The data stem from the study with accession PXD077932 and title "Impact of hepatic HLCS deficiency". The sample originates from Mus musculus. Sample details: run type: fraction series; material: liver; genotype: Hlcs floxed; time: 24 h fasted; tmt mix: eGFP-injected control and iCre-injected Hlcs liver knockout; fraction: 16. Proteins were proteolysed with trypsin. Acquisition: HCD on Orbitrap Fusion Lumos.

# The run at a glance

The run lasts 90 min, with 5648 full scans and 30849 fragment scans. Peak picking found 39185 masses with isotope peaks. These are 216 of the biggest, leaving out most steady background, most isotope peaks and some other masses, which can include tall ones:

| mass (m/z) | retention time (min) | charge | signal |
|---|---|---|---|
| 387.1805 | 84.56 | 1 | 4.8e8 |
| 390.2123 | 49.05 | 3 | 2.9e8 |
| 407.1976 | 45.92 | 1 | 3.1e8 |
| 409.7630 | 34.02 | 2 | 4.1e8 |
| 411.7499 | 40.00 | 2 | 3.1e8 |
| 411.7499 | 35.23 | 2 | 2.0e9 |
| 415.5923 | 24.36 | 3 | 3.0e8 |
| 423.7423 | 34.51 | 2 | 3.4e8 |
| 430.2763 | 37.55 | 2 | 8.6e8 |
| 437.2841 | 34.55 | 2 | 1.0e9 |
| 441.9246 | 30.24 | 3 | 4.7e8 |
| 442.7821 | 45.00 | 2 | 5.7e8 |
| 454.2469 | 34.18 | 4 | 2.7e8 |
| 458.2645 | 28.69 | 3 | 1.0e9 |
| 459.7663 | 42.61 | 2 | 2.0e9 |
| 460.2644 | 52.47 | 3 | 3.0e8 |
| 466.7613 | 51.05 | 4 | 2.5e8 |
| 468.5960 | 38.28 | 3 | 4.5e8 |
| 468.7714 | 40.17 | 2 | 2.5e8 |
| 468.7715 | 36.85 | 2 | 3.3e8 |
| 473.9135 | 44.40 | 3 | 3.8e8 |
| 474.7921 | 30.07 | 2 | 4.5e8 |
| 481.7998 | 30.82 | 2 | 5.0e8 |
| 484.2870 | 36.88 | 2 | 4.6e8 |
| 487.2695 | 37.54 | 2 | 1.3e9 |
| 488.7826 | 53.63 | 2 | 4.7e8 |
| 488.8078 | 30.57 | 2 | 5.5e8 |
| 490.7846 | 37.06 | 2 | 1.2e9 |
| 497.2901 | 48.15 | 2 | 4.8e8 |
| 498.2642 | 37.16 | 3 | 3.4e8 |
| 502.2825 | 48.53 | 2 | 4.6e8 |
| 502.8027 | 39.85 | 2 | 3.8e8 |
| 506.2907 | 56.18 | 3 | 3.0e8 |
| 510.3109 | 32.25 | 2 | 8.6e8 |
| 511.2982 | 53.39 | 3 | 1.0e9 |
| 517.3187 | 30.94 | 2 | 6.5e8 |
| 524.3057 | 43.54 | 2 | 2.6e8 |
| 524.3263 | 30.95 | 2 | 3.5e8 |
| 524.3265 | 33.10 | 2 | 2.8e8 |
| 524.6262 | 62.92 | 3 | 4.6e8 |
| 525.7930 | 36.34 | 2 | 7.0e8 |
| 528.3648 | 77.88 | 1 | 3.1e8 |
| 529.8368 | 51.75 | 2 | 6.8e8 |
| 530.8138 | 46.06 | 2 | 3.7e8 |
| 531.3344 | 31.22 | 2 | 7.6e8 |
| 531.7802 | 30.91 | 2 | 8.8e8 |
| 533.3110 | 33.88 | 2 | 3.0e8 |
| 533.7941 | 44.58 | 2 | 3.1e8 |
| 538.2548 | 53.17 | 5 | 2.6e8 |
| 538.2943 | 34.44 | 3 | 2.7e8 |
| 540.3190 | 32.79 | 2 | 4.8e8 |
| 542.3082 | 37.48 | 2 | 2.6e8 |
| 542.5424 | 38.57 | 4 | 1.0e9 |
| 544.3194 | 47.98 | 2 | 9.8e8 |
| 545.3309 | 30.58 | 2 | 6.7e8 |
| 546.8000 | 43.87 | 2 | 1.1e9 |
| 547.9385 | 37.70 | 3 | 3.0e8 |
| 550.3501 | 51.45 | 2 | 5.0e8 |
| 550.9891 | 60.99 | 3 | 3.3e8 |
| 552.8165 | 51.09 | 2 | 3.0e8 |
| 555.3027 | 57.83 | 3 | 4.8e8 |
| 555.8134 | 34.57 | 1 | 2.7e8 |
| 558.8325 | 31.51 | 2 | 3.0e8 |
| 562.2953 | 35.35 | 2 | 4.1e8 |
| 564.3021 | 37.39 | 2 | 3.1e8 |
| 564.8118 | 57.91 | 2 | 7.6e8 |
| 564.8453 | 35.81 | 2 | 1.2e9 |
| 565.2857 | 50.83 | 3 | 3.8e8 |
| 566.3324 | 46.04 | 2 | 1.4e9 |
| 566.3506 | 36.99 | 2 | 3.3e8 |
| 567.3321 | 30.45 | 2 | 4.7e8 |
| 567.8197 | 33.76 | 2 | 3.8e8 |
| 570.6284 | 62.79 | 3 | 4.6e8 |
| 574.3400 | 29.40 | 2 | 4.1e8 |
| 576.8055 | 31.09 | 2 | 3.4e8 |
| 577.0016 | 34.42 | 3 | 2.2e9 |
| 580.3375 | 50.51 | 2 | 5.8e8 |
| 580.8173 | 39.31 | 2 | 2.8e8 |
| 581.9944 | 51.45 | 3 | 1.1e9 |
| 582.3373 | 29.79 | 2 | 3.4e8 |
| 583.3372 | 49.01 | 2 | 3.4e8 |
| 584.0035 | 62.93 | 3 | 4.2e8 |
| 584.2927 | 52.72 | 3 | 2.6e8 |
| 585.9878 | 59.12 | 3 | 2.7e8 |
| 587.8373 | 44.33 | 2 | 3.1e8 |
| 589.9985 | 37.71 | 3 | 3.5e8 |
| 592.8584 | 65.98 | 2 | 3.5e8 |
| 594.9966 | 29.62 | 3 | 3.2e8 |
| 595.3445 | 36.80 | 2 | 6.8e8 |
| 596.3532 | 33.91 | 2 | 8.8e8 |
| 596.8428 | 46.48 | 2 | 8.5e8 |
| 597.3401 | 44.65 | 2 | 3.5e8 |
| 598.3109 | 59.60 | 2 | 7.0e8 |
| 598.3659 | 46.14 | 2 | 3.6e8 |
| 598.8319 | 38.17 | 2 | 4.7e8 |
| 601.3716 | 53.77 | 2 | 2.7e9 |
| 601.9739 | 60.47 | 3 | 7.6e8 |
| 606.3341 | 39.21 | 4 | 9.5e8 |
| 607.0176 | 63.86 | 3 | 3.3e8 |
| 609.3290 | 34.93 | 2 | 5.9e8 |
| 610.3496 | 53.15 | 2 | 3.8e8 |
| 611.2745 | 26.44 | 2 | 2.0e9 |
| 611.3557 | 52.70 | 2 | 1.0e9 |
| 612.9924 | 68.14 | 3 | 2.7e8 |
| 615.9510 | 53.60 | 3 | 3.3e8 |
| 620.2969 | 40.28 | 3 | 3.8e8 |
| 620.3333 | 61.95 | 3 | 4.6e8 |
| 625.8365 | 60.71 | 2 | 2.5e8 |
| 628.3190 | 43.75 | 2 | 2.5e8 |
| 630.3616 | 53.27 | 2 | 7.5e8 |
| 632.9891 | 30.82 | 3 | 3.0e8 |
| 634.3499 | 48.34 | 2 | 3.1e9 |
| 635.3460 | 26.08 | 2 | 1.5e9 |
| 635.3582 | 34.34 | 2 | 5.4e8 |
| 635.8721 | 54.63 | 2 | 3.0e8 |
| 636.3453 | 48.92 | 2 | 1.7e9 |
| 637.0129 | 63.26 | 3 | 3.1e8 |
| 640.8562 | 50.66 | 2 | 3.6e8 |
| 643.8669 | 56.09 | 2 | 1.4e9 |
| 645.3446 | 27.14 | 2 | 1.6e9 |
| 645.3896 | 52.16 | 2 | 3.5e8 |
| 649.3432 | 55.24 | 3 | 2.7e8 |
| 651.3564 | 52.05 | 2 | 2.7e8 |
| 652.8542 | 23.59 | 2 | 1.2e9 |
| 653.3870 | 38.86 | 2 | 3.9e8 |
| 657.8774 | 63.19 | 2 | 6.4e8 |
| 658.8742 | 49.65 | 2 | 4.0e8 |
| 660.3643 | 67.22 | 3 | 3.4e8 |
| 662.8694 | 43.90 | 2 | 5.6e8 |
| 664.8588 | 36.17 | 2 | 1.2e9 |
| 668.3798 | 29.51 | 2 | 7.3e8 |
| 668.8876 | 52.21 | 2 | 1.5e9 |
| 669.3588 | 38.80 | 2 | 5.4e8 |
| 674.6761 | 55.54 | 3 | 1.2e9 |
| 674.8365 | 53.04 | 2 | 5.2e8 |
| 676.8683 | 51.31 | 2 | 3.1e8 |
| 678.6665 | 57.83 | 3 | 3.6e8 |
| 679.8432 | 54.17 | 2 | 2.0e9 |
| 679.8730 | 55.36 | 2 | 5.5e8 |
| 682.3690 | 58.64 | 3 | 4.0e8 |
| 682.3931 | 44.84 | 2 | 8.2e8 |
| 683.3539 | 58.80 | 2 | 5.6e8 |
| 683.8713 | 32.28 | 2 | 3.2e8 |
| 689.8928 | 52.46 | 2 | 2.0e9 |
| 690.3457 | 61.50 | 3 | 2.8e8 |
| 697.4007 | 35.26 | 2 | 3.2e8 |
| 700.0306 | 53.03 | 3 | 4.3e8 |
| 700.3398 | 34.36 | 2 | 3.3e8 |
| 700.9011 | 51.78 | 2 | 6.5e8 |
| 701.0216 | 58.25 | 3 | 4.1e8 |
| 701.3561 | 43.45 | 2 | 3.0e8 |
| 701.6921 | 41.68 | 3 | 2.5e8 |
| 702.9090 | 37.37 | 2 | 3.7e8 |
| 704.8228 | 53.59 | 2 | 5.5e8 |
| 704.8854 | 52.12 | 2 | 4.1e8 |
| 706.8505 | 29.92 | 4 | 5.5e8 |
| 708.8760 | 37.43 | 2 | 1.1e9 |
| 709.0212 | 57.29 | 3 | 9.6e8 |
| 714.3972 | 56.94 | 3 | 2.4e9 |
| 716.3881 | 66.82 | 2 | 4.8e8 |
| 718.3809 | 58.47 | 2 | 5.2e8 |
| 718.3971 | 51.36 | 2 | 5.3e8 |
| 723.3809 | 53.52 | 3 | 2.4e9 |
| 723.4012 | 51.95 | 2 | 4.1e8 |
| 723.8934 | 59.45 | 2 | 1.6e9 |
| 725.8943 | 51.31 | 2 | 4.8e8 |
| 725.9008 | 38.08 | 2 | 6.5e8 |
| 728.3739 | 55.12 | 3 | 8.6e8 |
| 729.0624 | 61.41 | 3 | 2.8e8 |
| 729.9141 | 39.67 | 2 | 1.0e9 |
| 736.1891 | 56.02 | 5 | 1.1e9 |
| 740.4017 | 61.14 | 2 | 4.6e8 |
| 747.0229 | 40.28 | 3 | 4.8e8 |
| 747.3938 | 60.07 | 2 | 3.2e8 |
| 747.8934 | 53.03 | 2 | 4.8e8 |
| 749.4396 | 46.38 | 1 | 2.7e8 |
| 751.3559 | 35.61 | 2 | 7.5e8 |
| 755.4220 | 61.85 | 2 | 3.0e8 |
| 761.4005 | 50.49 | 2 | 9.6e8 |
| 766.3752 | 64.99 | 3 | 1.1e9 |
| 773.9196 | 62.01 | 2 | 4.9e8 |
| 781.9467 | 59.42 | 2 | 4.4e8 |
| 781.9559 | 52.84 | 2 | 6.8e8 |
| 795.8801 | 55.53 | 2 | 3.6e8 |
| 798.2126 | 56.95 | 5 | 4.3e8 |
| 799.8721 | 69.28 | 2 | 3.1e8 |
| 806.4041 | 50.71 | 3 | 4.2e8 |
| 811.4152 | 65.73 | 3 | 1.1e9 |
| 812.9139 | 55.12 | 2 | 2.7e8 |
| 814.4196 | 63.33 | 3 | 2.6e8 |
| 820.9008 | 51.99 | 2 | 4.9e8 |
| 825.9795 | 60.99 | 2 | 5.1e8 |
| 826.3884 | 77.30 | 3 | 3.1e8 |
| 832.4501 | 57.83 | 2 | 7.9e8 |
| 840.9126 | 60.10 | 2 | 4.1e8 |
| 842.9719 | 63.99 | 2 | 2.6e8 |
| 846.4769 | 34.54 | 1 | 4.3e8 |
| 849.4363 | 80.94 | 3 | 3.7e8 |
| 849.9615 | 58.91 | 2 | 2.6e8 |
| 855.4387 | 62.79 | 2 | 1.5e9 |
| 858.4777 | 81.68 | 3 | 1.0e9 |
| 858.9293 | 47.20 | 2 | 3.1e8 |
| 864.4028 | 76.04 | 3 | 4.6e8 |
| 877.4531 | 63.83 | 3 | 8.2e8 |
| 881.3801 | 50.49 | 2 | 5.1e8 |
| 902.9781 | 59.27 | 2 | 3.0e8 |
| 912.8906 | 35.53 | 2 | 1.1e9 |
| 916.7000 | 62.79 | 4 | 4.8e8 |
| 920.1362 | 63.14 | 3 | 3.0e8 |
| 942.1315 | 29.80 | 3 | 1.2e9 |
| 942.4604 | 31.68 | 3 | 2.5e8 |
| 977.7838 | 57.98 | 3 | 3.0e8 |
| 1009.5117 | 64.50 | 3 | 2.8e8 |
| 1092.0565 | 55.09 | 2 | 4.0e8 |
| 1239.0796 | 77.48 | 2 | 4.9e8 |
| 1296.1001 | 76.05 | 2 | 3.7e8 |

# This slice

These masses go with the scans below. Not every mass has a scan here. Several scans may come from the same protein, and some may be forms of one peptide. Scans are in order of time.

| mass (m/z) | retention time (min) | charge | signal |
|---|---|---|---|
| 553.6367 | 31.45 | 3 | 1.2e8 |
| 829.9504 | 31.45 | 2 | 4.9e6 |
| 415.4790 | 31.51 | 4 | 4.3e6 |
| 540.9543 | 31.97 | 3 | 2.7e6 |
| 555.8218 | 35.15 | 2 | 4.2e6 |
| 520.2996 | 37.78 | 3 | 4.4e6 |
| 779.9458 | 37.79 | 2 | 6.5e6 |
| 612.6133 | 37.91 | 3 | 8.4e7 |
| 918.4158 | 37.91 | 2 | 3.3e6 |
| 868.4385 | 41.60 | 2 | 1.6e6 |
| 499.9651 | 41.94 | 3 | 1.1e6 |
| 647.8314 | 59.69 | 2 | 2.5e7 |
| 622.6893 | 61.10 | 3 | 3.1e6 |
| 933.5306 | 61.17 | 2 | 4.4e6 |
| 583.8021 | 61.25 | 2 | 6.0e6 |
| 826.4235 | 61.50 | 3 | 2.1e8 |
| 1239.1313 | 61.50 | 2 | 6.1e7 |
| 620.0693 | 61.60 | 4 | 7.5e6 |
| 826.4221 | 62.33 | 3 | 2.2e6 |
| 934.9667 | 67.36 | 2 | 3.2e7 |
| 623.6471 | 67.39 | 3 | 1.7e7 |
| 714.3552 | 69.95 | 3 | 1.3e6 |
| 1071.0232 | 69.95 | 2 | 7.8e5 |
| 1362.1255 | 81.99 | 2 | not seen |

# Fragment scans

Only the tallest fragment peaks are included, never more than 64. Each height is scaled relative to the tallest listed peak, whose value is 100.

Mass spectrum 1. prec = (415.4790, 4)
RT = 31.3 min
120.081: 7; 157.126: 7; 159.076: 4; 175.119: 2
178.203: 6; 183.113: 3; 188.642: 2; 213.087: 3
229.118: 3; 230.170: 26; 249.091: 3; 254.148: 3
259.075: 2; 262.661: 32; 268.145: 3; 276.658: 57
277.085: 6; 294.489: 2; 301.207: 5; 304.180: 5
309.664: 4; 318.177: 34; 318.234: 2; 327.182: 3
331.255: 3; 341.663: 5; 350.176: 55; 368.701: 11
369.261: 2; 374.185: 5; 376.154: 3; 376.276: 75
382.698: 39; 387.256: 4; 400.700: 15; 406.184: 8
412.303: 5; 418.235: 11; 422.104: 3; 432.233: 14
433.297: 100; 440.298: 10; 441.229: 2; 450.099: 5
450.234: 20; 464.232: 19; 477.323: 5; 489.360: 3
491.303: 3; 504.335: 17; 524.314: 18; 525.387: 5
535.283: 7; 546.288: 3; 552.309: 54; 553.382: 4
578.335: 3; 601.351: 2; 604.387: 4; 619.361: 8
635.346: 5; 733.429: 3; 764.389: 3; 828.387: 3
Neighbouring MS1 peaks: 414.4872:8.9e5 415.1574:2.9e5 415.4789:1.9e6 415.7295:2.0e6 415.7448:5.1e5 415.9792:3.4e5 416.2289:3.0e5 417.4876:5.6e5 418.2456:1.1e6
Top candidate: (tmt)-ANHM(ox)EVLDAGK(tmt)
Estimated probability: 99%
From: Purine nucleoside phosphorylase (Pnp, P23492)
Identified fragments: 188.642 [y1++]; 229.118 [int. EV]; 230.170 [whole tag]; 249.091 [int. M(ox)E-CO]; 259.075 [int. M(ox)E-H2O]; 268.145 [b3-NH3++]; 276.658 [b3++]; 277.085 [int. M(ox)E]; 301.207 [b1+]; 341.663 [b4-NH3++]; 350.176 [b4++]; 376.154 [int. M(ox)EV]; 376.276 [y1+]; 387.256 [a2+]; 406.184 [b5-NH3++]; 433.297 [y2+]; 464.232 [b6++]; 504.335 [y3+]; 524.314 [a3+]; 535.283 [b3-NH3+]; 552.309 [b3+]; 601.351 [y4-H2O+]; 619.361 [y4+]; 635.346 [b4-CH4SO+]; 764.389 [b5-CH4SO+]; 828.387 [b5+]

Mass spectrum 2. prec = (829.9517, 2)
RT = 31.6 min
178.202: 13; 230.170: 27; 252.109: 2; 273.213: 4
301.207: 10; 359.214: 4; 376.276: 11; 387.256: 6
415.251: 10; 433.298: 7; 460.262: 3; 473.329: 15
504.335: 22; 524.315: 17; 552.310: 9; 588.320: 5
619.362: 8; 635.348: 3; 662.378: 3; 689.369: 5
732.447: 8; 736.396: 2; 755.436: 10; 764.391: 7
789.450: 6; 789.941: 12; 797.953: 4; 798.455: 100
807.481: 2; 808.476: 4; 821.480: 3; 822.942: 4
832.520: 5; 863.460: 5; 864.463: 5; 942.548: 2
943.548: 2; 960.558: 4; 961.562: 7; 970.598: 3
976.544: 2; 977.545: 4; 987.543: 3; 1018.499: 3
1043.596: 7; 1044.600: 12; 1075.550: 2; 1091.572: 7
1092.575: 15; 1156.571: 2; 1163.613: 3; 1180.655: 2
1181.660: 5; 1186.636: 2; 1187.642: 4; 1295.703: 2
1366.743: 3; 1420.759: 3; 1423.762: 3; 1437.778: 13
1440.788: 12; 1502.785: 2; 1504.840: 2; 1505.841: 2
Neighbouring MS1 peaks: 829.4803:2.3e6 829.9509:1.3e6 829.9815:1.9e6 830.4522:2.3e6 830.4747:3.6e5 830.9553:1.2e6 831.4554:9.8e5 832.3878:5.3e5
The same neutral mass as scan 1, at another charge and at about the same time. The peaks in common include scan 1's b1+, b3+, y1+, y2+, y3+ and y4+.
Top candidate: (tmt)-ANHM(ox)EVLDAGK(tmt)
Estimated probability: 99%
From: Purine nucleoside phosphorylase (Pnp, P23492)
Identified fragments: 230.170 [whole tag]; 273.213 [a1+]; 301.207 [b1+]; 376.276 [y1+]; 387.256 [a2+]; 415.251 [b2+]; 433.298 [y2+]; 504.335 [y3+]; 524.315 [a3+]; 552.310 [b3+]; 619.362 [y4+]; 635.348 [b4-CH4SO+]; 732.447 [y5+]; 764.391 [b5-CH4SO+]; 797.953 [parent-CH4SO++]; 863.460 [b6-CH4SO+]; 864.463 [b6-CH4SO+ M+1]; 942.548 [y7-H2O+]; 943.548 [y7-H2O+ M+1]; 960.558 [y7+]; 976.544 [b7-CH4SO+]; 1043.596 [y8-CH4SO+]; 1091.572 [b8-CH4SO+]; 1180.655 [y9-CH4SO+]

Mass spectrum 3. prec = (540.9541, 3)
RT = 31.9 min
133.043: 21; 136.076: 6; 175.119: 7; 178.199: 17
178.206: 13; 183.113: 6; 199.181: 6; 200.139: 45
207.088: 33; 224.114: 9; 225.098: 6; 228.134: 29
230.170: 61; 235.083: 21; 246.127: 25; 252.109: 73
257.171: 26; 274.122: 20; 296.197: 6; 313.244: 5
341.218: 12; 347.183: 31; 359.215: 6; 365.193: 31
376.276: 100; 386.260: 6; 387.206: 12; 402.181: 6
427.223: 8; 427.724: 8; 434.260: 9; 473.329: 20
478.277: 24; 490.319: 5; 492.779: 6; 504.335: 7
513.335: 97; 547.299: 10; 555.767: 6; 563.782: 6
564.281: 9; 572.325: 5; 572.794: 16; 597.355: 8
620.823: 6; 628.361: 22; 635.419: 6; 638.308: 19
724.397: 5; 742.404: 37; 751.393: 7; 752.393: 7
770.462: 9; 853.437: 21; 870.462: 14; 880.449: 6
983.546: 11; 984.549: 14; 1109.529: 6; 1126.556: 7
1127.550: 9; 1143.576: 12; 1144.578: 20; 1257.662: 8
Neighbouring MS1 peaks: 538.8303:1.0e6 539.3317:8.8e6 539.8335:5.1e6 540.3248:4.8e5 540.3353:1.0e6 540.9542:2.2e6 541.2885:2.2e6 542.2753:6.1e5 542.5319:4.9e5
Top candidate: not identified

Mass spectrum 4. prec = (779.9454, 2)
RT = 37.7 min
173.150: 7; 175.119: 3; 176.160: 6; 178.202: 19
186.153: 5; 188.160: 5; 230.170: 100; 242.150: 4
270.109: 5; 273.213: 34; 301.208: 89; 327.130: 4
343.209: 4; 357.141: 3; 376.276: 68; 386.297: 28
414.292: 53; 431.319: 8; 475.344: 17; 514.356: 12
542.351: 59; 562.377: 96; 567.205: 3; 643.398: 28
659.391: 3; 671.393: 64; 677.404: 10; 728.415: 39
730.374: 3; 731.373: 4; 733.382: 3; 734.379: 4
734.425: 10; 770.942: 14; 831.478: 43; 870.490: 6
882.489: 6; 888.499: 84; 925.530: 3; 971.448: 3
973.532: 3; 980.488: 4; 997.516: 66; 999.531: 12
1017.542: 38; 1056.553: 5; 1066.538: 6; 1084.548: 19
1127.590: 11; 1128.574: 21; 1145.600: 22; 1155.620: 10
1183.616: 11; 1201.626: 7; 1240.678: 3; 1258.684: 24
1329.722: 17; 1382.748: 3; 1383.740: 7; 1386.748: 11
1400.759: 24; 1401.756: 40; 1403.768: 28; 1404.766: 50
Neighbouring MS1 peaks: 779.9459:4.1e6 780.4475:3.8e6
Top candidate: (tmt)-AIQEGPGDSVK(tmt)
Estimated probability: 99%
From: Kinesin light chain 4 (Klc4, Q9DBS5)
Identified fragments: 230.170 [whole tag]; 242.150 [int. IQ]; 270.109 [int. PGD]; 273.213 [a1+]; 301.208 [b1+]; 327.130 [int. GPGD]; 357.141 [int. PGDS]; 376.276 [y1+]; 386.297 [a2+]; 414.292 [b2+]; 475.344 [y2+]; 514.356 [a3+]; 542.351 [b3+]; 562.377 [y3+]; 643.398 [a4+]; 659.391 [y4-H2O+]; 671.393 [b4+]; 677.404 [y4+]; 728.415 [b5+]; 734.425 [y5+]; 770.942 [parent-H2O++]; 831.478 [y6+]; 870.490 [y7-H2O+]; 882.489 [b7+]; 888.499 [y7+]; 980.488 [b8-NH3+]; 997.516 [b8+]; 999.531 [y8-H2O+]; 1017.542 [y8+]; 1056.553 [a9+]; 1066.538 [b9-H2O+]; 1084.548 [b9+]; 1127.590 [y9-H2O+]; 1128.574 [y9-NH3+]; 1145.600 [y9+]; 1155.620 [a10+]; 1183.616 [b10+]; 1240.678 [y10-H2O+]; 1258.684 [y10+]

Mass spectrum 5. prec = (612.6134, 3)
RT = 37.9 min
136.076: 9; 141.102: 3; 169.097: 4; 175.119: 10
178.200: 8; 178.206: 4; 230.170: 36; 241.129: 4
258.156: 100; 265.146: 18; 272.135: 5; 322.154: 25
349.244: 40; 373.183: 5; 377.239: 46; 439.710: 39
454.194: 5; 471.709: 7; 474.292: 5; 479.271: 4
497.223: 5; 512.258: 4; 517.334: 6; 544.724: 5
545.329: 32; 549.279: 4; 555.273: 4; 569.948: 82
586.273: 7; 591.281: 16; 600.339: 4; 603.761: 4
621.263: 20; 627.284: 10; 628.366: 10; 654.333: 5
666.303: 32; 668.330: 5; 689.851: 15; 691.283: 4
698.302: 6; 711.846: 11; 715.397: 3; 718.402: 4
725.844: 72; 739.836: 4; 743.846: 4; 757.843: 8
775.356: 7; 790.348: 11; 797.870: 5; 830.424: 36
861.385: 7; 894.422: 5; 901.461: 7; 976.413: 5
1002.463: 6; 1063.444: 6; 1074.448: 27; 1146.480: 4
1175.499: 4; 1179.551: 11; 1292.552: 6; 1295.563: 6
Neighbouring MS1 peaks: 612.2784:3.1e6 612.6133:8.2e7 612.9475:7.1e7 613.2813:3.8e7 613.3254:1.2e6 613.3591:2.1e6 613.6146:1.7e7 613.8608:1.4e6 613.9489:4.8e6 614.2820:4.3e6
Top candidate: (tmt)-FPAM(ox)SDAYDRDM(ox)R
Estimated probability: 99%
From: Purine nucleoside phosphorylase (Pnp, P23492)
Identified fragments: 136.076 [immonium Y]; 175.119 [y1+]; 230.170 [whole tag]; 258.156 [y2-CH4SO+]; 322.154 [y2+]; 349.244 [a1+]; 373.183 [y3-CH4SO+]; 377.239 [b1+]; 439.710 [y7-CH4SO++]; 471.709 [y7++]; 474.292 [b2+]; 517.334 [a3+]; 545.329 [b3+]; 591.281 [parent-CH4SO+++]; 628.366 [b4-CH4SO+]; 691.283 [y5-NH3+]; 715.397 [b5-CH4SO+]; 757.843 [b11++]; 830.424 [b6-CH4SO+]; 894.422 [b6+]; 901.461 [b7-CH4SO+]; 1179.551 [b9-CH4SO+]

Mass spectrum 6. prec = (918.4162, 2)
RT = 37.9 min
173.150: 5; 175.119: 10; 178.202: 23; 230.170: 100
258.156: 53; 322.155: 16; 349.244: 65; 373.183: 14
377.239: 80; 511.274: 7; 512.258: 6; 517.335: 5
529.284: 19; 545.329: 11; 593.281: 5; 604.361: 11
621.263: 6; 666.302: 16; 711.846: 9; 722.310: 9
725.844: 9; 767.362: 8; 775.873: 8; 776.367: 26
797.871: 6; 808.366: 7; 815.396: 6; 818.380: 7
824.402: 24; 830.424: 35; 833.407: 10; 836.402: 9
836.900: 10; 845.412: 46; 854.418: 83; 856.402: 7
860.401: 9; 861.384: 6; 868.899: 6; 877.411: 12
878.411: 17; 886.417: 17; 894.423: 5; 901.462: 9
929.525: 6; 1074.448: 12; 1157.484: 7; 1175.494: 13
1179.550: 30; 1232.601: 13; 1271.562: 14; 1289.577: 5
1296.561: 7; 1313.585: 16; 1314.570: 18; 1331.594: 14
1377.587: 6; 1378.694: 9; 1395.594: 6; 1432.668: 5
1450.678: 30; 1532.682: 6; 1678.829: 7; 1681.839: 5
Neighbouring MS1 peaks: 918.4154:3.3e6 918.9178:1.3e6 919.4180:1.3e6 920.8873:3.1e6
The same neutral mass as scan 5, in a different charge state and at about the same time. Recurring here: scan 5's b1+, b3+, b6+, y1+ and y2+.
Top candidate: (tmt)-FPAM(ox)SDAYDRDM(ox)R
Estimated probability: 99%
From: Purine nucleoside phosphorylase (Pnp, P23492)
Identified fragments: 175.119 [y1+]; 230.170 [whole tag]; 258.156 [y2-CH4SO+]; 322.155 [y2+]; 349.244 [a1+]; 373.183 [y3-CH4SO+]; 377.239 [b1+]; 517.335 [a3+]; 529.284 [y4-CH4SO+]; 545.329 [b3+]; 593.281 [y4+]; 830.424 [b6-CH4SO+]; 878.411 [y7-CH4SO+]; 886.417 [parent-CH4SO++]; 894.423 [b6+]; 901.462 [b7-CH4SO+]; 1179.550 [b9-CH4SO+]; 1395.594 [y12-CH4SO+]; 1450.678 [b11-CH4SO+]

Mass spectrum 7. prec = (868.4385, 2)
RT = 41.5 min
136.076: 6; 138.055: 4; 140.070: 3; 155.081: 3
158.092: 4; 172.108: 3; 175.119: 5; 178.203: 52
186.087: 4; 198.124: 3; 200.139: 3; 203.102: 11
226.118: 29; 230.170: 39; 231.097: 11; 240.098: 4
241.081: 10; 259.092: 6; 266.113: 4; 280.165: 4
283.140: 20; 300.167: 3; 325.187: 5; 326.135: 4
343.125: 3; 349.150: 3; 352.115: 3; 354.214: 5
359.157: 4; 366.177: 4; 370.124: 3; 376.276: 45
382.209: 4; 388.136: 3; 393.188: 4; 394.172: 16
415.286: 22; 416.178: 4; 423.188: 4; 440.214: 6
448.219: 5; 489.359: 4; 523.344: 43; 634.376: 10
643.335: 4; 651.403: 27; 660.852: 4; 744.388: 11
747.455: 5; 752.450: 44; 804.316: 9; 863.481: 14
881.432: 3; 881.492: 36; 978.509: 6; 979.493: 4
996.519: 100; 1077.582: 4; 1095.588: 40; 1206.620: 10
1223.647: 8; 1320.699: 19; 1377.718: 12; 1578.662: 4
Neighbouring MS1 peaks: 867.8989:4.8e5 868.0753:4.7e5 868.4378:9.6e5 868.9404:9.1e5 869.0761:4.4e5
Top candidate: TEQGPQVDETQFK(tmt)
Estimated probability: 99%
From: Aldehyde dehydrogenase, mitochondrial (Aldh2, P47738)
Identified fragments: 155.081 [int. GP]; 158.092 [int. QG-CO]; 186.087 [int. QG]; 198.124 [int. PQ-CO]; 203.102 [a2+]; 226.118 [int. PQ]; 230.170 [whole tag]; 231.097 [b2+]; 283.140 [int. QGP]; 325.187 [int. PQV]; 359.157 [b3+]; 376.276 [y1+]; 382.209 [int. GPQV]; 416.178 [b4+]; 440.214 [int. PQVD]; 523.344 [y2+]; 634.376 [y3-NH3+]; 651.403 [y3+]; 660.852 [y9++]; 744.388 [y11-H2O++]; 752.450 [y4+]; 863.481 [y5-H2O+]; 881.492 [y5+]; 978.509 [y6-H2O+]; 979.493 [y6-NH3+]; 996.519 [y6+]; 1077.582 [y7-H2O+]; 1095.588 [y7+]; 1206.620 [y8-NH3+]; 1223.647 [y8+]; 1320.699 [y9+]; 1377.718 [y10+]

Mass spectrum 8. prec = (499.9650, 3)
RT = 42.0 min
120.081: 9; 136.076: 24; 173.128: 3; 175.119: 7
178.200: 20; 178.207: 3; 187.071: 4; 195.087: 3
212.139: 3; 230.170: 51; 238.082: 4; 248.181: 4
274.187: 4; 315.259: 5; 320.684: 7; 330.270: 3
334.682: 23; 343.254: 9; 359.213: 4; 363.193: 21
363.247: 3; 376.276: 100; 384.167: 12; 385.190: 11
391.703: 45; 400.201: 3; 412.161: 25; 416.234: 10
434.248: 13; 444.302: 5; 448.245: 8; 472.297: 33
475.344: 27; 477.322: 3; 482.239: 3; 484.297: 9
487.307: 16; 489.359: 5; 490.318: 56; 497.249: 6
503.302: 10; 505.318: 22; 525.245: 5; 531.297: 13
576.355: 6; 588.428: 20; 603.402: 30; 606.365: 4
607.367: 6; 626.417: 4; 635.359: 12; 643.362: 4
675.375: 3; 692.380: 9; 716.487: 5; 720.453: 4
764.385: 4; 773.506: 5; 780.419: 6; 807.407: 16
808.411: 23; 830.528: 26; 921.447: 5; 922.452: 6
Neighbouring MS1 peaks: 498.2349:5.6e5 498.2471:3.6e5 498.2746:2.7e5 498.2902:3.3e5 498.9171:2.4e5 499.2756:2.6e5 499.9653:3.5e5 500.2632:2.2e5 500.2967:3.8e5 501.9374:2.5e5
Top candidate: none found

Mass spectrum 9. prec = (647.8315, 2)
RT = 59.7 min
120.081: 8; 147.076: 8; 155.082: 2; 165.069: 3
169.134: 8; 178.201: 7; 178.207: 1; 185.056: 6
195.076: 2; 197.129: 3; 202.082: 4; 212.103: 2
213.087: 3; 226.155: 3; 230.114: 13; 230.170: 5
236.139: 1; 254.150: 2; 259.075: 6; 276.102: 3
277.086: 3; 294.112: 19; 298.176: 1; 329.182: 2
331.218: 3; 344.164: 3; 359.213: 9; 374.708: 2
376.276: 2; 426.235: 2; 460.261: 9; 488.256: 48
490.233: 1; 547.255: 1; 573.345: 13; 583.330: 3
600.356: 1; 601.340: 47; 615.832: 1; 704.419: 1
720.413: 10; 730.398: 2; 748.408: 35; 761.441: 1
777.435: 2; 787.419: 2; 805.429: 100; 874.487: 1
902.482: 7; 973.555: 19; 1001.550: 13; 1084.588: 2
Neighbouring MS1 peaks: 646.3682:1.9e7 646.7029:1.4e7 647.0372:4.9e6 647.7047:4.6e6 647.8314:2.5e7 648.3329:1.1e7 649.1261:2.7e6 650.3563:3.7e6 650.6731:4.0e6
Top candidate: (tmt)-EEIFGPVM(ox)Q
Estimated probability: 99%
From: Aldehyde dehydrogenase, mitochondrial (Aldh2, P47738)
Identified fragments: 120.081 [immonium F]; 147.076 [y1+]; 155.082 [int. GP]; 169.134 [int. PV-CO]; 197.129 [int. PV]; 230.114 [y2-CH4SO+]; 230.170 [whole tag]; 254.150 [int. GPV]; 276.102 [y2-H2O+]; 277.086 [y2-NH3+]; 294.112 [y2+]; 329.182 [y3-CH4SO+]; 331.218 [a1+]; 344.164 [int. PVM(ox)]; 359.213 [b1+]; 426.235 [y4-CH4SO+]; 460.261 [a2+]; 488.256 [b2+]; 490.233 [y4+]; 547.255 [y5+]; 573.345 [a3+]; 583.330 [b3-H2O+]; 601.340 [b3+]; 615.832 [parent-CH4SO++]; 720.413 [a4+]; 730.398 [b4-H2O+]; 748.408 [b4+]; 777.435 [a5+]; 787.419 [b5-H2O+]; 805.429 [b5+]; 874.487 [a6+]; 902.482 [b6+]; 973.555 [a7+]; 1001.550 [b7+]; 1084.588 [b8-CH4SO+]

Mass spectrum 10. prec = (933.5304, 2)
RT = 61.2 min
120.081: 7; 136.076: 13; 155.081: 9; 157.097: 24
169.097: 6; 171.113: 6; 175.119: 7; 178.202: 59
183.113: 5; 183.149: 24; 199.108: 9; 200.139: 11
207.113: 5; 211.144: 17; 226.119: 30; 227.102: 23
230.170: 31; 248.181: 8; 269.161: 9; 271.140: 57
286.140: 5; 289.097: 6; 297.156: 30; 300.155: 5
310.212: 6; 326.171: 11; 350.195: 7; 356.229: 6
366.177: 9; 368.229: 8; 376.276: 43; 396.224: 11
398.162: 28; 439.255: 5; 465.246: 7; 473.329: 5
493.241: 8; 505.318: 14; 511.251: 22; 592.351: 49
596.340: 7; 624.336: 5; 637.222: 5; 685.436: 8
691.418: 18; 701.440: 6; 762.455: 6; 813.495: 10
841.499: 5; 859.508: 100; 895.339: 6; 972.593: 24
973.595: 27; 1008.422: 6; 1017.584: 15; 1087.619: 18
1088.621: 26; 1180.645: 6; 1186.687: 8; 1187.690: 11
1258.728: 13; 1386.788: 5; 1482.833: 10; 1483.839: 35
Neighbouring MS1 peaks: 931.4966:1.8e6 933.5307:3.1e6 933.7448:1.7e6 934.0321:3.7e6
Top candidate: GVNLPGAAVDLPAVSEK(tmt)
Estimated probability: 99%
From: Pyruvate kinase PKM (Pkm, P52480)
Identified fragments: 157.097 [b2+]; 226.119 [int. PGA]; 230.170 [whole tag]; 271.140 [b3+]; 286.140 [int. AVD]; 297.156 [int. PGAA]; 326.171 [int. DLP]; 376.276 [y1+]; 396.224 [int. PGAAV]; 505.318 [y2+]; 511.251 [int. PGAAVD]; 592.351 [y3+]; 691.418 [y4+]; 762.455 [y5+]; 841.499 [y6-H2O+]; 859.508 [y6+]; 972.593 [y7+]; 973.595 [y7+ M+1]; 1087.619 [y8+]; 1186.687 [y9+]; 1482.833 [y13+]

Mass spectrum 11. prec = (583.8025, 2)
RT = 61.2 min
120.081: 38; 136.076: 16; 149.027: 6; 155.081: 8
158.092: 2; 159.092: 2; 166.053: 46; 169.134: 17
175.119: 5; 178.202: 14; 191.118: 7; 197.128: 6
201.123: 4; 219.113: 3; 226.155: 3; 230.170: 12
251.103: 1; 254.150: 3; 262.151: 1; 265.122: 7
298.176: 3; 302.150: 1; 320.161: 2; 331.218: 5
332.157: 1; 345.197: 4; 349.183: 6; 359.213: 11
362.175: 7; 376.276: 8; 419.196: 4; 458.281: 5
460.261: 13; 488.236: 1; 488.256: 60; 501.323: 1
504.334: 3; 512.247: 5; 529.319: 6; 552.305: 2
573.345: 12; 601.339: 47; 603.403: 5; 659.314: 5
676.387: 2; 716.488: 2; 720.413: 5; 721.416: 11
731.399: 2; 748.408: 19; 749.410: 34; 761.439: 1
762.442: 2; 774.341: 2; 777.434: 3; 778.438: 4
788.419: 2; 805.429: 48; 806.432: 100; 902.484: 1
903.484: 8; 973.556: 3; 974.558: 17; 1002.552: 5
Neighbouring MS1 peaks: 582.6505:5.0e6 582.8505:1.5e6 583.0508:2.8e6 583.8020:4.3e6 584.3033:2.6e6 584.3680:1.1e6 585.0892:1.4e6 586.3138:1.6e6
Compared with scan 9, the neutral mass is about 128.06 Da lighter. The peaks in common include scan 9's b1+, b2+, b3+, b4+, b5+ and b6+. Shifted by that mass: that scan's y2+ to 166.053 (y1+ here), y4+ to 362.175 (y3+ here), y5+ to 419.196 (y4+ here).
Top candidate: (tmt)-EEIFGPVM(ox)
Estimated probability: 99%
From: Aldehyde dehydrogenase, mitochondrial (Aldh2, P47738) (or a close relative)
Identified fragments: 120.081 [immonium F]; 155.081 [int. GP]; 166.053 [y1+]; 169.134 [int. PV-CO]; 197.128 [int. PV]; 201.123 [y2-CH4SO+]; 230.170 [whole tag]; 254.150 [int. GPV]; 265.122 [y2+]; 298.176 [y3-CH4SO+]; 302.150 [int. FGP]; 331.218 [a1+]; 359.213 [b1+]; 362.175 [y3+]; 419.196 [y4+]; 460.261 [a2+]; 488.256 [b2+]; 573.345 [a3+]; 601.339 [b3+]; 720.413 [a4+]; 748.408 [b4+]; 777.434 [a5+]; 805.429 [b5+]; 902.484 [b6+]

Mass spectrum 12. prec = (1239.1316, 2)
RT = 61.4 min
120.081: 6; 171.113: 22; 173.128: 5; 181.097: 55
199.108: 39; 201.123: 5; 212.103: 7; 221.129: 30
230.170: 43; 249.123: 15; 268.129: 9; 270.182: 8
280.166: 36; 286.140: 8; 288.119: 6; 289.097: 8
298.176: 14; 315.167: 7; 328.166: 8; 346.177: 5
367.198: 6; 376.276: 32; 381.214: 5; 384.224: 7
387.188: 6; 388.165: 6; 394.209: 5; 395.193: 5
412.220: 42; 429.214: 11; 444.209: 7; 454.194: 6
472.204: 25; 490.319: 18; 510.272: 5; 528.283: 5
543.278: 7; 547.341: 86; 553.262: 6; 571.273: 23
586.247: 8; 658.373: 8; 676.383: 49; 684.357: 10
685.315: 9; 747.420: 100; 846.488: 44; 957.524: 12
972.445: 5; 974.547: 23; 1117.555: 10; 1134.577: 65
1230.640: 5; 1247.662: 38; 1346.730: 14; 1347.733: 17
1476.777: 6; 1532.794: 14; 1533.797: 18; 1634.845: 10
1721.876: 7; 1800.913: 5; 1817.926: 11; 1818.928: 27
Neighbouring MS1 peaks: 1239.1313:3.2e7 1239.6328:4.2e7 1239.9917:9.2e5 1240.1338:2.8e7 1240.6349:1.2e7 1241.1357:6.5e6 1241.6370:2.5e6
Top candidate: TFPTVNPSTGEVIC(cam)QVAEGNK(tmt)
Estimated probability: 99%
From: Aldehyde dehydrogenase, mitochondrial (Aldh2, P47738)
Identified fragments: 120.081 [immonium F]; 171.113 [int. VA]; 173.128 [int. TV-CO]; 181.097 [int. PT-H2O]; 199.108 [int. PT]; 201.123 [int. TV]; 212.103 [int. NP]; 221.129 [a2+]; 230.170 [whole tag]; 249.123 [b2+]; 268.129 [int. PST-H2O]; 280.166 [int. PTV-H2O]; 286.140 [int. PST]; 288.119 [int. TGE]; 289.097 [int. C(cam)Q]; 298.176 [int. PTV]; 315.167 [int. TVN]; 328.166 [b3-H2O+]; 346.177 [b3+]; 376.276 [y1+]; 387.188 [int. TGEV]; 388.165 [int. C(cam)QV]; 412.220 [int. PTVN]; 429.214 [b4-H2O+]; 472.204 [int. PSTGE]; 490.319 [y2+]; 528.283 [b5-H2O+]; 547.341 [y3+]; 571.273 [int. PSTGEV]; 658.373 [y4-H2O+]; 676.383 [y4+]; 747.420 [y5+]; 846.488 [y6+]; 957.524 [y7-NH3+]; 974.547 [y7+]; 1117.555 [y8-NH3+]; 1134.577 [y8+]; 1247.662 [y9+]; 1346.730 [y10+]; 1347.733 [y10+ M+1]; 1532.794 [y12+]; 1533.797 [y12+ M+1]; 1800.913 [y15-NH3+]; 1817.926 [y15+]

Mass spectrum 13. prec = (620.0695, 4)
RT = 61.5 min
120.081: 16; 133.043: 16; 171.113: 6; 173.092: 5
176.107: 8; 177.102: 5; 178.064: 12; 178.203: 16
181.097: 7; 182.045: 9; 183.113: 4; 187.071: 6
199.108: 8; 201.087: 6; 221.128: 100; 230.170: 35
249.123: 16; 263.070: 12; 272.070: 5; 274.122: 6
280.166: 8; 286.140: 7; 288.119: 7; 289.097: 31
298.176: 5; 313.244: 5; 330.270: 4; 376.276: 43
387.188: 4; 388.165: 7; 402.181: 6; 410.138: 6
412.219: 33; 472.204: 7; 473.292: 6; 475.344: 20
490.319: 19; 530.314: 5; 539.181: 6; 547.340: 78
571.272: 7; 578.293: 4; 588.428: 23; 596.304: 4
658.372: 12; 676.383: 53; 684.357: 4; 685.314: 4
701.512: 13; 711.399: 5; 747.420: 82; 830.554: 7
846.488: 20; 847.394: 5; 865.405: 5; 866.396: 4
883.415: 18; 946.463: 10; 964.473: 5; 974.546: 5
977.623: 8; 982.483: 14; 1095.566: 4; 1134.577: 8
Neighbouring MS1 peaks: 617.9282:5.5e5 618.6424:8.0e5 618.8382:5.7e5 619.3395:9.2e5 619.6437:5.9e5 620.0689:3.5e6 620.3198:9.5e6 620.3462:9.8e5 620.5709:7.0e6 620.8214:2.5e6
Same neutral mass as scan 12, in a different charge state and at about the same time. Recurring here: that scan's y1+, y2+, y3+, y4+, y5+, y6+, y7+ and y8+.
Top candidate: TFPTVNPSTGEVIC(cam)QVAEGNK(tmt)
Estimated probability: 90%
From: Aldehyde dehydrogenase, mitochondrial (Aldh2, P47738)
Identified fragments: 120.081 [immonium F]; 133.043 [immonium C(cam)]; 171.113 [int. VA]; 173.092 [int. AE-CO]; 181.097 [int. PT-H2O]; 187.071 [int. GE]; 199.108 [int. PT]; 201.087 [int. AE]; 221.128 [a2+]; 230.170 [whole tag]; 249.123 [b2+]; 274.122 [int. IC(cam)]; 280.166 [int. PTV-H2O]; 286.140 [int. PST]; 288.119 [int. TGE]; 289.097 [int. C(cam)Q]; 298.176 [int. PTV]; 376.276 [y1+]; 387.188 [int. TGEV]; 388.165 [int. C(cam)QV]; 402.181 [int. IC(cam)Q]; 412.219 [int. PTVN]; 472.204 [int. PSTGE]; 473.292 [y2-NH3+]; 490.319 [y2+]; 530.314 [y3-NH3+]; 547.340 [y3+]; 571.272 [int. PSTGEV]; 596.304 [int. PTVNPS]; 658.372 [y4-H2O+]; 676.383 [y4+]; 747.420 [y5+]; 846.488 [y6+]; 974.546 [y7+]; 1134.577 [y8+]

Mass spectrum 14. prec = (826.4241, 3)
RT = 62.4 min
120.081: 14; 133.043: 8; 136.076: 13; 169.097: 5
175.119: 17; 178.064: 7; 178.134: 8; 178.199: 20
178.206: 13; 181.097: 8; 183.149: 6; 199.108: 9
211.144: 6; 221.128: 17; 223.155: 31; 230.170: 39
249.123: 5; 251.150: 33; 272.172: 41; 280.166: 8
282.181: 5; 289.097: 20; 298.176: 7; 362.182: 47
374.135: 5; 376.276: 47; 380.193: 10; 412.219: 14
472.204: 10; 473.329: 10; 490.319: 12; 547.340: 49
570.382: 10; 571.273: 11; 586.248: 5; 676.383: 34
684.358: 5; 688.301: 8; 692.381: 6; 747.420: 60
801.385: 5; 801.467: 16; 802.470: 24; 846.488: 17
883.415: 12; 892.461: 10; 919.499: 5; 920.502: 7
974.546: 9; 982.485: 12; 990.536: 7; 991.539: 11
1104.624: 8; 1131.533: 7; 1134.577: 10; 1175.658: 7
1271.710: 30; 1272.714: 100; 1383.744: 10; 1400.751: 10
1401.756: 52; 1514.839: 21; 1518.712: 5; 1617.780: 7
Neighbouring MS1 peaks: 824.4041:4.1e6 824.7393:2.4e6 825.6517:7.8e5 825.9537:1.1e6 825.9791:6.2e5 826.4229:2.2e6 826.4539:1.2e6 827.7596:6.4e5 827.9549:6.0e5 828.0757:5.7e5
Same neutral mass as scan 13, in a different charge state. Shared peaks include scan 13's y1+, y2+, y3+, y4+, y5+, y6+, y7+ and y8+.
Top candidate: TFPTVNPSTGEVIC(cam)QVAEGNK(tmt)
Estimated probability: 99%
From: Aldehyde dehydrogenase, mitochondrial (Aldh2, P47738)
Identified fragments: 120.081 [immonium F]; 133.043 [immonium C(cam)]; 221.128 [a2+]; 230.170 [whole tag]; 249.123 [b2+]; 280.166 [int. PTV-H2O]; 298.176 [int. PTV]; 376.276 [y1+]; 412.219 [int. PTVN]; 472.204 [int. PSTGE]; 490.319 [y2+]; 547.340 [y3+]; 571.273 [int. PSTGEV]; 676.383 [y4+]; 747.420 [y5+]; 846.488 [y6+]; 974.546 [y7+]; 1131.533 [b11+]; 1134.577 [y8+]

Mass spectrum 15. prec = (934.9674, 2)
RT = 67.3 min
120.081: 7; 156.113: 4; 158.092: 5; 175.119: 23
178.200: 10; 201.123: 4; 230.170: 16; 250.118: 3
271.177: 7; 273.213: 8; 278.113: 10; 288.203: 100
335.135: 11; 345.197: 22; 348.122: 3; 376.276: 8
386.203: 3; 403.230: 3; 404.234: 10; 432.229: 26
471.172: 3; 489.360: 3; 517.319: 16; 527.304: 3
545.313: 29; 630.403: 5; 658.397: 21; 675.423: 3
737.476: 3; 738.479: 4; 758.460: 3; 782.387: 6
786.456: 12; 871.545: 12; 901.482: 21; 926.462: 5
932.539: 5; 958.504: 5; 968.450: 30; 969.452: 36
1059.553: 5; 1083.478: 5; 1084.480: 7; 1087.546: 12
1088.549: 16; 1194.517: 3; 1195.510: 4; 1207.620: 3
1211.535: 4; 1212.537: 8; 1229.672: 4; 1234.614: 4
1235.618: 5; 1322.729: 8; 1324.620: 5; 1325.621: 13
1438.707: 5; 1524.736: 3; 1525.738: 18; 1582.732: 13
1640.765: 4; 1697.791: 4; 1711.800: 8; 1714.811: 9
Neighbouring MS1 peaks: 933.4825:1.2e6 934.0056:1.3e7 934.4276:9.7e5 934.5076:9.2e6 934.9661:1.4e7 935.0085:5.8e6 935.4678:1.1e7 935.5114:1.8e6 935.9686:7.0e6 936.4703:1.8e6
Top candidate: (tmt)-DSLLQDGEFTMDLR
Estimated probability: 99%
From: Profilin-1 (Pfn1, P62962)
Identified fragments: 120.081 [immonium F]; 158.092 [y1-NH3+]; 175.119 [y1+]; 201.123 [int. SL]; 230.170 [whole tag]; 271.177 [y2-NH3+]; 288.203 [y2+]; 345.197 [b1+]; 348.122 [int. TMD]; 386.203 [y3-NH3+]; 403.230 [y3+]; 404.234 [a2+]; 432.229 [b2+]; 517.319 [a3+]; 527.304 [b3-H2O+]; 545.313 [b3+]; 630.403 [a4+]; 658.397 [b4+]; 758.460 [a5+]; 782.387 [y6+]; 786.456 [b5+]; 901.482 [b6+]; 926.462 [parent-NH3++]; 958.504 [b7+]; 968.450 [y8+]; 969.452 [y8+ M+1]; 1059.553 [a8+]; 1083.478 [y9+]; 1087.546 [b8+]; 1088.549 [b8+ M+1]; 1194.517 [y10-NH3+]; 1195.510 [y10-NH3+ M+1]; 1211.535 [y10+]; 1234.614 [b9+]; 1235.618 [b9+ M+1]; 1324.620 [y11+]; 1524.736 [y13+]

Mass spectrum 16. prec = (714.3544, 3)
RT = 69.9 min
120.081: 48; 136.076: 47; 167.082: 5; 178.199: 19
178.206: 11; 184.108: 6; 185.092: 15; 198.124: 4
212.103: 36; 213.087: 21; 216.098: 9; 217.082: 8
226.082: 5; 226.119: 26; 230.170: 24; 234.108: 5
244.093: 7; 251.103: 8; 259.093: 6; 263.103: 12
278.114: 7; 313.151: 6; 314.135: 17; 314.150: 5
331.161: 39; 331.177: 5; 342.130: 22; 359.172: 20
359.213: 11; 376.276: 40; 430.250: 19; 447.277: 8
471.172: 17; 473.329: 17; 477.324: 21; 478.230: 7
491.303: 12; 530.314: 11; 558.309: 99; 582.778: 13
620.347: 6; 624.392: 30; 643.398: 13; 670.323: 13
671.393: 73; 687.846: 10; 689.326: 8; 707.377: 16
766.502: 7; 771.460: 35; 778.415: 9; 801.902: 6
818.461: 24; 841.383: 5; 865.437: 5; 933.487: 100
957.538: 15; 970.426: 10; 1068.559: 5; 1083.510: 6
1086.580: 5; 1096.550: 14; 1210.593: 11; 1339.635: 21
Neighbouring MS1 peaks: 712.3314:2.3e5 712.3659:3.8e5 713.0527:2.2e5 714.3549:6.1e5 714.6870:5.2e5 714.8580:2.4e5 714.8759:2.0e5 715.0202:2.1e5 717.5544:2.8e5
Top candidate: (tmt)-EAQIFDYNEIPNFPQS
Estimated probability: 99%
From: Purine nucleoside phosphorylase (Pnp, P23492)
Identified fragments: 120.081 [immonium F]; 136.076 [immonium Y]; 184.108 [int. PN-CO]; 198.124 [int. PQ-CO]; 212.103 [int. PN]; 216.098 [y2-H2O+]; 217.082 [y2-NH3+]; 226.082 [int. NE-H2O]; 226.119 [int. PQ]; 230.170 [whole tag]; 234.108 [y2+]; 244.093 [int. NE]; 263.103 [int. FD]; 278.114 [int. YN]; 313.151 [y3-H2O+]; 314.135 [y3-NH3+]; 331.161 [y3+]; 359.172 [int. PNF]; 359.213 [b1+]; 430.250 [b2+]; 478.230 [y4+]; 530.314 [a3+]; 558.309 [b3+]; 643.398 [a4+]; 671.393 [b4+]; 689.326 [y6+]; 818.461 [b5+]; 933.487 [b6+]; 1068.559 [a7+]; 1096.550 [b7+]; 1210.593 [b8+]; 1339.635 [b9+]

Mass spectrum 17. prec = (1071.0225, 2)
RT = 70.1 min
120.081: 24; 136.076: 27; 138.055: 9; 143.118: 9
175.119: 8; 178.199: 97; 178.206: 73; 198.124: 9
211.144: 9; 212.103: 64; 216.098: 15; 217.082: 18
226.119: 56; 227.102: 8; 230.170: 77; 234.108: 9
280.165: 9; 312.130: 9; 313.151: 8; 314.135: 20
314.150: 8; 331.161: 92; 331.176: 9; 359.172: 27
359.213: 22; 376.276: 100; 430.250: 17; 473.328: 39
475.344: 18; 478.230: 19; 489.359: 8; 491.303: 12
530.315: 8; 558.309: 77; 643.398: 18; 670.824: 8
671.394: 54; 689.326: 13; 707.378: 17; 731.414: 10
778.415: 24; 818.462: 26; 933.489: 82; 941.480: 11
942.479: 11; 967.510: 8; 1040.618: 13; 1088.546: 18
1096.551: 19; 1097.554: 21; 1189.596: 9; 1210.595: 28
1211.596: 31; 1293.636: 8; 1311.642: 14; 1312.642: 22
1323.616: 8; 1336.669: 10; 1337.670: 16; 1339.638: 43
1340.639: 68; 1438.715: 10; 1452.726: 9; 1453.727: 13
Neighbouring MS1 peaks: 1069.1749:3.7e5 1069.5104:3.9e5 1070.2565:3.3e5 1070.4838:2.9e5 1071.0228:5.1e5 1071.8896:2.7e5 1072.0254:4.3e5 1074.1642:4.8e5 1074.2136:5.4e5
Same neutral mass as scan 16, in a different charge state and at about the same time. The peaks in common include that scan's b6+, b7+, b8+, b9+, y2+, y3+, y4+ and y6+.
Top candidate: (tmt)-EAQIFDYNEIPNFPQS
Estimated probability: 99%
From: Purine nucleoside phosphorylase (Pnp, P23492)
Identified fragments: 120.081 [immonium F]; 136.076 [immonium Y]; 216.098 [y2-H2O+]; 217.082 [y2-NH3+]; 230.170 [whole tag]; 234.108 [y2+]; 313.151 [y3-H2O+]; 314.135 [y3-NH3+]; 331.161 [y3+]; 359.172 [int. PNF]; 359.213 [b1+]; 430.250 [b2+]; 478.230 [y4+]; 530.315 [a3+]; 558.309 [b3+]; 643.398 [a4+]; 671.394 [b4+]; 689.326 [y6+]; 818.462 [b5+]; 933.489 [b6+]; 1096.551 [b7+]; 1097.554 [b7+ M+1]; 1210.595 [b8+]; 1211.596 [b8+ M+1]; 1311.642 [a9+]; 1312.642 [a9+ M+1]; 1339.638 [b9+]; 1340.639 [b9+ M+1]; 1452.726 [b10+]; 1453.727 [b10+ M+1]

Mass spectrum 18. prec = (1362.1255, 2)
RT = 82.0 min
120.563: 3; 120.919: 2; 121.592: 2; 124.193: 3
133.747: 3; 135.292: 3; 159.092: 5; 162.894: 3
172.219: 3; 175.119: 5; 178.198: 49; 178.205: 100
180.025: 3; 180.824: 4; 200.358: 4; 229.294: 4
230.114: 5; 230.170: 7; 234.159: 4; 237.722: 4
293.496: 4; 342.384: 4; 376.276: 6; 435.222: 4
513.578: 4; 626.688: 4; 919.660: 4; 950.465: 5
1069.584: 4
Top candidate: not identified

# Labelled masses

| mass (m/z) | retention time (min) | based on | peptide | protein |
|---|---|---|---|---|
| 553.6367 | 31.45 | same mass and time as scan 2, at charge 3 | (tmt)-ANHM(ox)EVLDAGK(tmt) | Pnp |
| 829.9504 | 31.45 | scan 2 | (tmt)-ANHM(ox)EVLDAGK(tmt) | Pnp |
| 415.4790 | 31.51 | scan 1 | (tmt)-ANHM(ox)EVLDAGK(tmt) | Pnp |
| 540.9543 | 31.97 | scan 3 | unlabelled | - |
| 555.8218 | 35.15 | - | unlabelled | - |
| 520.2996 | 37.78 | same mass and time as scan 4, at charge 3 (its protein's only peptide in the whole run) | (tmt)-AIQEGPGDSVK(tmt) | Klc4 (rests on one peptide) |
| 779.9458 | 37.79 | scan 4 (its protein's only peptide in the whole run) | (tmt)-AIQEGPGDSVK(tmt) | Klc4 (rests on one peptide) |
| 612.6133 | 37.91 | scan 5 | (tmt)-FPAM(ox)SDAYDRDM(ox)R | Pnp |
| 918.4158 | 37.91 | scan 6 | (tmt)-FPAM(ox)SDAYDRDM(ox)R | Pnp |
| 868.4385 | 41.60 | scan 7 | TEQGPQVDETQFK(tmt) | Aldh2 |
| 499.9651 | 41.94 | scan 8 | unlabelled | - |
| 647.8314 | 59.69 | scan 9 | (tmt)-EEIFGPVM(ox)Q | Aldh2 |
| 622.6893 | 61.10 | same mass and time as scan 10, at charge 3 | GVNLPGAAVDLPAVSEK(tmt) | Pkm |
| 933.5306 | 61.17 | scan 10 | GVNLPGAAVDLPAVSEK(tmt) | Pkm |
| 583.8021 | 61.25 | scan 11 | (tmt)-EEIFGPVM(ox) | Aldh2 (or a close relative) |
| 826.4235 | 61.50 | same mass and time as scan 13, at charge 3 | TFPTVNPSTGEVIC(cam)QVAEGNK(tmt) | Aldh2 |
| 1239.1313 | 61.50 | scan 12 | TFPTVNPSTGEVIC(cam)QVAEGNK(tmt) | Aldh2 |
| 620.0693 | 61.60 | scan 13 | TFPTVNPSTGEVIC(cam)QVAEGNK(tmt) | Aldh2 |
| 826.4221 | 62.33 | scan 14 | TFPTVNPSTGEVIC(cam)QVAEGNK(tmt) | Aldh2 |
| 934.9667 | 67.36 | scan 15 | (tmt)-DSLLQDGEFTMDLR | Pfn1 |
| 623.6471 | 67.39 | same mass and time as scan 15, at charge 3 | (tmt)-DSLLQDGEFTMDLR | Pfn1 |
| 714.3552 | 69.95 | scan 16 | (tmt)-EAQIFDYNEIPNFPQS | Pnp |
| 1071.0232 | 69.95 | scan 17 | (tmt)-EAQIFDYNEIPNFPQS | Pnp |
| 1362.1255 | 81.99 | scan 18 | unlabelled | - |

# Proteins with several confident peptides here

- Scans 1, 2, 5, 6, 16 and 17: 3 peptides of Purine nucleoside phosphorylase (Pnp, P23492). These scans cover residues 44-59, 159-171 and 255-265 of its 289 residues.
- Scans 7, 9, 11, 12, 13 and 14: 4 peptides of Aldehyde dehydrogenase, mitochondrial (Aldh2, P47738). These scans cover residues 55-75, 358-370 and 417-425 of its 519 residues. 1 of the peptides could also come from a close relative.